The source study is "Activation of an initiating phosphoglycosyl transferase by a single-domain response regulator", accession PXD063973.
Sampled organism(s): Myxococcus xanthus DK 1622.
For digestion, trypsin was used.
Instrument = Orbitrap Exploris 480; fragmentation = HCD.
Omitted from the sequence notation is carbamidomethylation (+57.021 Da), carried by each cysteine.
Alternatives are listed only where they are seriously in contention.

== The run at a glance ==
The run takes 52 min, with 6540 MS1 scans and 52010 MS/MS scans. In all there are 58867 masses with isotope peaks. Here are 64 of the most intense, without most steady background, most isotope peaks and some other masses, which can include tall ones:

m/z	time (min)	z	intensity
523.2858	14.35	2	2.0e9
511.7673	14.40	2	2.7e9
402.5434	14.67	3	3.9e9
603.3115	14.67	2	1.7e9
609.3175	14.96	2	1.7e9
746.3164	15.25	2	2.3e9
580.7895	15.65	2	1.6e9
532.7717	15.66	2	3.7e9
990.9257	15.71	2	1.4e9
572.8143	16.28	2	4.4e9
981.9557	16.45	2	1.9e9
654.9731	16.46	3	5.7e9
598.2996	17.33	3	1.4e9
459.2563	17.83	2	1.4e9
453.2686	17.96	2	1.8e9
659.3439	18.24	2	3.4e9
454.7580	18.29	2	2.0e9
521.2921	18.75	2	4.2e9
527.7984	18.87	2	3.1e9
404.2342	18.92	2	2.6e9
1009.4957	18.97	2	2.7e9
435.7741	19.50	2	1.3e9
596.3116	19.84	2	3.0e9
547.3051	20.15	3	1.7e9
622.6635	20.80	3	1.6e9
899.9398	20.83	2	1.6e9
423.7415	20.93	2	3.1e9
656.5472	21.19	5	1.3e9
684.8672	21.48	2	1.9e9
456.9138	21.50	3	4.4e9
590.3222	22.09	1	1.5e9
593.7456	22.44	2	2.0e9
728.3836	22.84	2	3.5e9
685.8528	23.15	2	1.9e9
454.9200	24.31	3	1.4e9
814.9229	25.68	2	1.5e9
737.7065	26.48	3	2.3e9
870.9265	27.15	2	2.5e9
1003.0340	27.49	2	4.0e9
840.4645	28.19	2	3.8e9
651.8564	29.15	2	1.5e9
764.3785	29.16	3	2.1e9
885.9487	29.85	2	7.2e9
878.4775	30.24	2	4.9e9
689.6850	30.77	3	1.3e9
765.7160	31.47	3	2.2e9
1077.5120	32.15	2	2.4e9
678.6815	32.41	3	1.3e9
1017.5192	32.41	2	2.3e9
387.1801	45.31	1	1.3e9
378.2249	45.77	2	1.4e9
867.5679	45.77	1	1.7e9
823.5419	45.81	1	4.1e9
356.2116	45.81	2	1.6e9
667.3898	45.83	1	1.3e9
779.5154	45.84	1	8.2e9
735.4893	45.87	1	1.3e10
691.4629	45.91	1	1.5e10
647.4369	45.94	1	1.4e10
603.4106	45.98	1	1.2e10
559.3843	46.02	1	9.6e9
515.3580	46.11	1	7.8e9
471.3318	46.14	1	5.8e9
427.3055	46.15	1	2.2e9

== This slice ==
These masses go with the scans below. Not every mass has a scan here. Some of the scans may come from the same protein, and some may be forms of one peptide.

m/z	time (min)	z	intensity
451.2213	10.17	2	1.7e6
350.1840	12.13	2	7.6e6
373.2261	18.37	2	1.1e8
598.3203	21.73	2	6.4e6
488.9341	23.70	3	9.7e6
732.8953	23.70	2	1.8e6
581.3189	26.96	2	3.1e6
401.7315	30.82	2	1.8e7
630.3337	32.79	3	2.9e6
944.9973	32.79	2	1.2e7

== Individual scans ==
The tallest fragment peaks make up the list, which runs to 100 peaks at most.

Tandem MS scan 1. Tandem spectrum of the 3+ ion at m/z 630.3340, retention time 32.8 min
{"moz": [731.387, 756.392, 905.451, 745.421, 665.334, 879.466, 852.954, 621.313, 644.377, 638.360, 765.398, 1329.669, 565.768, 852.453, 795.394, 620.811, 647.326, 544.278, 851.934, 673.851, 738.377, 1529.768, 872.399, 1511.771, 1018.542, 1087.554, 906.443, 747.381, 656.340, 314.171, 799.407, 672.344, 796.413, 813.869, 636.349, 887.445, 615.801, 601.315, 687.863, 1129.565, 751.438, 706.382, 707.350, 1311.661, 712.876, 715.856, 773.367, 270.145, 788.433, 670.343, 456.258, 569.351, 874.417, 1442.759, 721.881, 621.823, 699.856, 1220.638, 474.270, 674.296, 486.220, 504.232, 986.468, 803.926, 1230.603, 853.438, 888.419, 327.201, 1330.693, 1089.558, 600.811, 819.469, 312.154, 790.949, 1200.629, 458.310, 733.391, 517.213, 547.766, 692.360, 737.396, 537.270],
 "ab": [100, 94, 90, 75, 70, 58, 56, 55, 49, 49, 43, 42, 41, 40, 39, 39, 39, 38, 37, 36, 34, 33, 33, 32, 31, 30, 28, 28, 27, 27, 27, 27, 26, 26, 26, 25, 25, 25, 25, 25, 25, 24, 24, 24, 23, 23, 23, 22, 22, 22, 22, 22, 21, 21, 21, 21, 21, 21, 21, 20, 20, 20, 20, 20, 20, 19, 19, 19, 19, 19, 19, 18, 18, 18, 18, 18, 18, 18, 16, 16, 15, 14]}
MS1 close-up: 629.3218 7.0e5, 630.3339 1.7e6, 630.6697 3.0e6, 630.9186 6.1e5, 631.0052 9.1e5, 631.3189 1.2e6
Labelled peaks:
  504.232 b5
  874.417 b8
  1087.554 b10
  544.278 b10(2+)
  1200.629 b11
  600.811 b11(2+)
  1329.669 b12
  665.334 b12(2+)
  1442.759 b13
  721.881 b13(2+)
  1529.768 b14
  765.398 b14(2+)
  270.145 b3-H2O
  486.220 b5-H2O
  1311.661 b12-H2O
  656.340 b12-H2O(2+)
  712.876 b13-H2O(2+)
  1511.771 b14-H2O
  756.392 b14-H2O(2+)
  456.258 internal GRIE
  601.315 b11(2+) iso1
What it could be:
* VTSTDEQLGRIELSLVE - 0.90
Likely co-fragmented peptide: VVDGDAIMAICTGELVAR, 3+, precursor 630.65. Ions: b3 314.171, y4 458.310, y6 644.377, b7 670.343, y7 745.421, y8 905.451, y9 1018.542

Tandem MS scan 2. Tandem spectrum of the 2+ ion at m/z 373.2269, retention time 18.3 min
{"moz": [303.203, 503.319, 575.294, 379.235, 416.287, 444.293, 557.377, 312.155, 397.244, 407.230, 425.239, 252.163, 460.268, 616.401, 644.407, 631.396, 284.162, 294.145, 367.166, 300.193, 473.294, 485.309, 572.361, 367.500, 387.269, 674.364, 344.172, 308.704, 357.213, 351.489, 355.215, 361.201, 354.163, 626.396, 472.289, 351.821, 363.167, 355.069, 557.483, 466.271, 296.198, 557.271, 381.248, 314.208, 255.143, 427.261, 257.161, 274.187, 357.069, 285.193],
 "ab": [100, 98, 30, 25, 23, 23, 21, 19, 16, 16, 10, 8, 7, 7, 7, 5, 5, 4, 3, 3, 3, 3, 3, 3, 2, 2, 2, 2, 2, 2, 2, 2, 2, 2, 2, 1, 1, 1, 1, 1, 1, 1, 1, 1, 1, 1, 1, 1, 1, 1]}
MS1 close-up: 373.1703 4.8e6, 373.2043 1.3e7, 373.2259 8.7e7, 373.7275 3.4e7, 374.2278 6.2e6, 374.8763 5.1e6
Labelled peaks:
  303.203 y3
  416.287 y4
  503.319 y5
  252.163 y5(2+)
  616.401 y6
  308.704 y6(2+)
  285.193 y3-H2O
  485.309 y5-H2O
  300.193 y6-NH3(2+)
  312.155 b3-H2O
  425.239 b4-H2O
  296.198 internal LSL-H2O
  314.208 internal LSL
  357.213 internal SLVG
What it could be:
* ELSLVGK - 0.75
Likely co-fragmented peptide: TSLGLVR, 2+, precursor 373.23. Ions: y2 274.187, y3 387.269, y4 444.293, y5 557.377, y6 644.407

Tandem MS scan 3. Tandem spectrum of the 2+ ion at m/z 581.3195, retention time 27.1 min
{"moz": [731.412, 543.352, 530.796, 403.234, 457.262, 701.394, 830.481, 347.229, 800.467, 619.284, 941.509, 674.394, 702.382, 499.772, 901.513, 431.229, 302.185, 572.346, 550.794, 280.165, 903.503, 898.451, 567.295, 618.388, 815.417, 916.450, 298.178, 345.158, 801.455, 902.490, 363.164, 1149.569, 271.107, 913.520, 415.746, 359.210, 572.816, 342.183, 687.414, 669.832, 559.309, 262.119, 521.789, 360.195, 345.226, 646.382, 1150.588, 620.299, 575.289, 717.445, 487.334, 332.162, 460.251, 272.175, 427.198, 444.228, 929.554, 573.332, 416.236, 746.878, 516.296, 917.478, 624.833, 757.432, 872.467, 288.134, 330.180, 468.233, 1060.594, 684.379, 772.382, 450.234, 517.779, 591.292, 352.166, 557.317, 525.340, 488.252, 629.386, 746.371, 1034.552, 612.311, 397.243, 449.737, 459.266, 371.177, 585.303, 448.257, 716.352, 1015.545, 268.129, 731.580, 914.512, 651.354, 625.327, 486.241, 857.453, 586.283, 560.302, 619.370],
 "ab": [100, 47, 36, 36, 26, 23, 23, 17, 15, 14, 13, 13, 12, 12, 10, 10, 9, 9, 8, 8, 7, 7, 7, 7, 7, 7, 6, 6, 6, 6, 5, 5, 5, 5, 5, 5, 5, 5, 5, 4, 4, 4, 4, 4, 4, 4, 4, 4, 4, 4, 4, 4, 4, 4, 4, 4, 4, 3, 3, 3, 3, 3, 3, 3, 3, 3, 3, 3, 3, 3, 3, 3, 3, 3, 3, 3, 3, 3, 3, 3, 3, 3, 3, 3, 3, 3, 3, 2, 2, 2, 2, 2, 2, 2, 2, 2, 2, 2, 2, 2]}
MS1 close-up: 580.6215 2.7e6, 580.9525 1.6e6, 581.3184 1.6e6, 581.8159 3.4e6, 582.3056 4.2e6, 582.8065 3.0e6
Labelled peaks:
  347.229 y3
  543.352 y5
  272.175 y5(2+)
  674.394 y6
  731.412 y7
  830.481 y8
  415.746 y8(2+)
  913.520 y9
  457.262 y9(2+)
  1060.594 y10
  530.796 y10(2+)
  332.162 b3
  431.229 b4
  488.252 b5
  619.284 b6
  716.352 b7
  815.417 b8
  916.450 b9
  1015.545 b10
  525.340 y5-H2O
  448.257 y9-H2O(2+)
  521.789 y10-H2O(2+)
  898.451 b9-H2O
  403.234 a4
  572.816 prec-NH3(2+)
  280.165 internal PVT-H2O
  298.178 internal PVT
  330.180 internal FT[Dehydrated]V
  371.177 internal T[Dehydrated]VGM
  397.243 internal PVTV
What it could be:
* TFT[Dehydrated]VGMPVTVK - 0.85

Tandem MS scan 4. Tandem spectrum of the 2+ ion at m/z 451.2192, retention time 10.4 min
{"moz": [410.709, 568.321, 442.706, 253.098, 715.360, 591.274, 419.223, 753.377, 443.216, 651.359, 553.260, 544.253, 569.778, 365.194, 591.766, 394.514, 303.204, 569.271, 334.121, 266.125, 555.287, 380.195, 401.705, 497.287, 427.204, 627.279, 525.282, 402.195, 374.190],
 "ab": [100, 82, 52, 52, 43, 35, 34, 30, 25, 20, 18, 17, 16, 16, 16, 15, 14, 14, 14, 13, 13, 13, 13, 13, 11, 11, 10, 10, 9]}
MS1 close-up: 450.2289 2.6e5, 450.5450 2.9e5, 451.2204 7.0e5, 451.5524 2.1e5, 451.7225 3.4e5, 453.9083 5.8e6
Labelled peaks:
  303.204 y3
  497.287 y5
  568.321 y6
  715.360 y7
  334.121 b2
  651.359 y7-CH4SO
  419.223 prec-CH4SO(2+)
  442.706 prec-NH3(2+)
  266.125 internal AGH
  365.194 internal AGHV
What it could be:
* WM[Oxidation]AGHVGK - 0.98

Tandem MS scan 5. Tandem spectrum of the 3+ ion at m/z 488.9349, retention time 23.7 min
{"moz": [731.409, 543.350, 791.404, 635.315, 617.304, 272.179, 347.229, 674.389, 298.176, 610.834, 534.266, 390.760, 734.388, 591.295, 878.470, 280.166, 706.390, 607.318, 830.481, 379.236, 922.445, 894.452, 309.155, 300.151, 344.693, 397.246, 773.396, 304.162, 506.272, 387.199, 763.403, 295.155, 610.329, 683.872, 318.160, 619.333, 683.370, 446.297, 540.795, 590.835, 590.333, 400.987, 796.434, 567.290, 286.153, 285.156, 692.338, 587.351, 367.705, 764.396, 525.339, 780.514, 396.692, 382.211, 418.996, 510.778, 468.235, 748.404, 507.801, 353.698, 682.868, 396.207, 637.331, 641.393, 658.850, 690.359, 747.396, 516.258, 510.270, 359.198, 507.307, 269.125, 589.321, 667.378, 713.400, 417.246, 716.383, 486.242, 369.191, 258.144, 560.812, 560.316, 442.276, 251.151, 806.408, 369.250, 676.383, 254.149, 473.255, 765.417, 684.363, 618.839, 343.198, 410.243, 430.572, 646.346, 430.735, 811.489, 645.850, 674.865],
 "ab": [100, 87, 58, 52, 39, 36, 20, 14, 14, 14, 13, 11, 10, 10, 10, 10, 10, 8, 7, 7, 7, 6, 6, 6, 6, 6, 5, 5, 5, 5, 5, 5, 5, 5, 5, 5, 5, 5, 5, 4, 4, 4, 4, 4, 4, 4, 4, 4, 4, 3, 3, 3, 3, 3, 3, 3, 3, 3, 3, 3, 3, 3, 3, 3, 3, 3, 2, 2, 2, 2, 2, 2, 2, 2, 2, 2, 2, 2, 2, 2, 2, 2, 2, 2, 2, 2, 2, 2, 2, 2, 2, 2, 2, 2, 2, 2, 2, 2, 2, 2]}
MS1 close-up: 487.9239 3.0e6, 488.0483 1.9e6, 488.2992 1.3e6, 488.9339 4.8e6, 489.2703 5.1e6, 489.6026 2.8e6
Against scan 3, this peptide measures about 303.16 Da heavier. The peaks in common include scan 3's y3, y5, y5(2+), y6, y7 and y8. Moved by the same mass: scan 3's b3 to 635.315 (b5 here), b4 to 734.388 (b6 here), b5 to 791.404 (b7 here), b6 to 922.445 (b8 here).
Labelled peaks:
  347.229 y3
  446.297 y4
  543.350 y5
  272.179 y5(2+)
  674.389 y6
  731.409 y7
  830.481 y8
  286.153 b2
  387.199 b3
  534.266 b4
  635.315 b5
  318.160 b5(2+)
  734.388 b6
  791.404 b7
  396.207 b7(2+)
  922.445 b8
  525.339 y5-H2O
  713.400 y7-H2O
  269.125 b2-NH3
  369.191 b3-H2O
  516.258 b4-H2O
  617.304 b5-H2O
  309.155 b5-H2O(2+)
  773.396 b7-H2O
  506.272 a4
  607.318 a5
  706.390 a6
  894.452 a8
  258.144 internal TVG
  280.166 internal PVT-H2O
  298.176 internal PVT
  397.246 internal PVTV
What it could be:
* ERTFTVGMPVTVK - 0.99

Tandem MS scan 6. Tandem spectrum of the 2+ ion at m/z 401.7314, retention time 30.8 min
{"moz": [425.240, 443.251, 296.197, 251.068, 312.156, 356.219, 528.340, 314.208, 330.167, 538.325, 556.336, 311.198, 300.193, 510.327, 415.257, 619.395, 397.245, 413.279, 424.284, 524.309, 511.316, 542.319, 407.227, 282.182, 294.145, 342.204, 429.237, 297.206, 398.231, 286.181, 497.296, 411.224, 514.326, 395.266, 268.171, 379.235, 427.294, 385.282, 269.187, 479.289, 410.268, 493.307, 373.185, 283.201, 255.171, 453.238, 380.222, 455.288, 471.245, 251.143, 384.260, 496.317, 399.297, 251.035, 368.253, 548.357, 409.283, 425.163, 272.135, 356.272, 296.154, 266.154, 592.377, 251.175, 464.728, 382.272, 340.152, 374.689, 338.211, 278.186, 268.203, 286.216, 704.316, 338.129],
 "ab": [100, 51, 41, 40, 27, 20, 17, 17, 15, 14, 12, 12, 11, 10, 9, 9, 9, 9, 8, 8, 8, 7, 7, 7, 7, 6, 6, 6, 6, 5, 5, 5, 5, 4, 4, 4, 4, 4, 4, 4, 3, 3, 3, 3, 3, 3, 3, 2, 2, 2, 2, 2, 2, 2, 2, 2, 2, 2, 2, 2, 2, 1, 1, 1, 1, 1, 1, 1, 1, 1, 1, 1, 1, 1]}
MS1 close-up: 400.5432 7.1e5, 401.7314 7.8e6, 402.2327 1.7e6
Labelled peaks: none
What it could be: unidentified

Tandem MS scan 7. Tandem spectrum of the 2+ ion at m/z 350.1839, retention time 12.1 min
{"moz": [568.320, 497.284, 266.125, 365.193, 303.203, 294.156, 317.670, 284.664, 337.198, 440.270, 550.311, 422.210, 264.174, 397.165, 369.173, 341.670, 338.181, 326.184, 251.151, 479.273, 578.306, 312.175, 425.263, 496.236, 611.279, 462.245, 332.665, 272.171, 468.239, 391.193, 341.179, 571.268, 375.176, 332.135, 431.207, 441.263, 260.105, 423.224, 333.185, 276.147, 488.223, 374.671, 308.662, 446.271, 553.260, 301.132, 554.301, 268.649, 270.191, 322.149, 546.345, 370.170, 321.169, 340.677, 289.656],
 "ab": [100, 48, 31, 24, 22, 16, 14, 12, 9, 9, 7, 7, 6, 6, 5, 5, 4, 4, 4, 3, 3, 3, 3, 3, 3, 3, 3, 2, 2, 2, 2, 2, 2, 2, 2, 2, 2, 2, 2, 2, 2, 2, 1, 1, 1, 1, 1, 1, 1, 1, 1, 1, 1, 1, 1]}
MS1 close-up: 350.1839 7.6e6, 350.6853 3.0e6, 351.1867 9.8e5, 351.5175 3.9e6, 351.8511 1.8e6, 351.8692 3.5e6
Compared with scan 4, this peptide measures about 202.07 Da lighter. Recurring here: scan 4's y3, y5 and y6.
Labelled peaks:
  303.203 y3
  440.270 y4
  497.284 y5
  568.320 y6
  284.664 y6(2+)
  260.105 b3
  397.165 b4
  496.236 b5
  553.260 b6
  276.147 y6-NH3(2+)
  369.173 a4
  468.239 a5
  341.179 prec-H2O(2+)
  341.670 prec-NH3(2+)
  266.125 internal AGH
  294.156 internal GHV
  365.193 internal AGHV
What it could be:
* MAGHVGK - 0.99

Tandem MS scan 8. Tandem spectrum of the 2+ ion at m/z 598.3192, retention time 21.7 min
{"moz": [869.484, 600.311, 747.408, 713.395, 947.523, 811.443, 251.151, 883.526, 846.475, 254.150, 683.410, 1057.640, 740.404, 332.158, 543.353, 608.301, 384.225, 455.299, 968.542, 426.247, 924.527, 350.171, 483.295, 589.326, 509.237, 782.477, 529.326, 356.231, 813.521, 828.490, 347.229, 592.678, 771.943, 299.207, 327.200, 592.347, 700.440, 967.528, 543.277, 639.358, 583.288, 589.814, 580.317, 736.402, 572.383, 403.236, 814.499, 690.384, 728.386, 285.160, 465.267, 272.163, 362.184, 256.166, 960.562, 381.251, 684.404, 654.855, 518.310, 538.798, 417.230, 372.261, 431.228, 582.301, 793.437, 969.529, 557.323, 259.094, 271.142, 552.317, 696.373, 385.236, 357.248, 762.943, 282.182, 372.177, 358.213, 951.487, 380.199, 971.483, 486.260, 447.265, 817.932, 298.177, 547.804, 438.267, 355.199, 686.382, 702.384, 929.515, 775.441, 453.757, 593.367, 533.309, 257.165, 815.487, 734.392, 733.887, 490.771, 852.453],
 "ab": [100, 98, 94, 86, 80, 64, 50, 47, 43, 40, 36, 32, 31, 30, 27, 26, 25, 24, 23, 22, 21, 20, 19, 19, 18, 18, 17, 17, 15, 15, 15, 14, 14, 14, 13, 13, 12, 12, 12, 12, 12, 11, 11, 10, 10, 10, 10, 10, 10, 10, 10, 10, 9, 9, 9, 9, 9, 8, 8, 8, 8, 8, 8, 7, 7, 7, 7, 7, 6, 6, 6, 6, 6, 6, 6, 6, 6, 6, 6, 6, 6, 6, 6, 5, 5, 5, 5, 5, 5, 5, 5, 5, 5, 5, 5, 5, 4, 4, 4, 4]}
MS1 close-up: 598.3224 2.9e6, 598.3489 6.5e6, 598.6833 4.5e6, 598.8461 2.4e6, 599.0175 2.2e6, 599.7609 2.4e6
Relative to scan 3, the neutral mass is about 34.00 Da heavier. Recurring here: that scan's y3 and y5. Moved by the same mass, divided by the ion's charge: that scan's y9 to 947.523, y10(2+) to 547.804.
Labelled peaks:
  347.229 y3
  543.353 y5
  690.384 y6
  747.408 y7
  846.475 y8
  947.523 y9
  547.804 y10(2+)
  350.171 b3
  683.410 y7-CH4SO
  782.477 y8-CH4SO
  883.526 y9-CH4SO
  929.515 y9-H2O
  538.798 y10-H2O(2+)
  332.158 b3-H2O
  431.228 b4-H2O
  589.814 prec-NH3(2+)
  298.177 internal PVT
What it could be:
* TFTVGM[Oxidation]PVTVK - 0.90
Likely co-fragmented peptide: HLEEVKPFLQSIKPK, 3+, precursor 598.35. Ions: b2 251.151, y3 372.261, b4 509.237, b5 608.301, y6 700.440, b6 736.402, y7 813.521, y9 1057.640

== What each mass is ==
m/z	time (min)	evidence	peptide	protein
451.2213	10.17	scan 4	WM[Oxidation]AGHVGK	exoribonuclease II (Q1DGB6)
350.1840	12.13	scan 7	MAGHVGK	exoribonuclease II (Q1DGB6)
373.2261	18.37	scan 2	ELSLVGK (uncertain)	exoribonuclease II (Q1DGB6), if the peptide is right
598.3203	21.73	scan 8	TFTVGM[Oxidation]PVTVK	exoribonuclease II (Q1DGB6)
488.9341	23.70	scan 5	ERTFTVGMPVTVK	exoribonuclease II (Q1DGB6)
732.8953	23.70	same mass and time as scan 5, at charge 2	ERTFTVGMPVTVK	exoribonuclease II (Q1DGB6)
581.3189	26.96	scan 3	TFT[Dehydrated]VGMPVTVK	exoribonuclease II (Q1DGB6)
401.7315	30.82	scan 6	unlabelled	-
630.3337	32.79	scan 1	VTSTDEQLGRIELSLVE	exoribonuclease II (Q1DGB6)
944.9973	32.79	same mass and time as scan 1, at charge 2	VTSTDEQLGRIELSLVE	exoribonuclease II (Q1DGB6)

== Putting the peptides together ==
- Scans 1, 3, 4, 5, 7 and 8: 5 peptides of exoribonuclease II (MXAN_0024, Q1DGB6). These scans cover residues 545-552 and 602-631 of its 631 residues. Scan 2 may belong here too.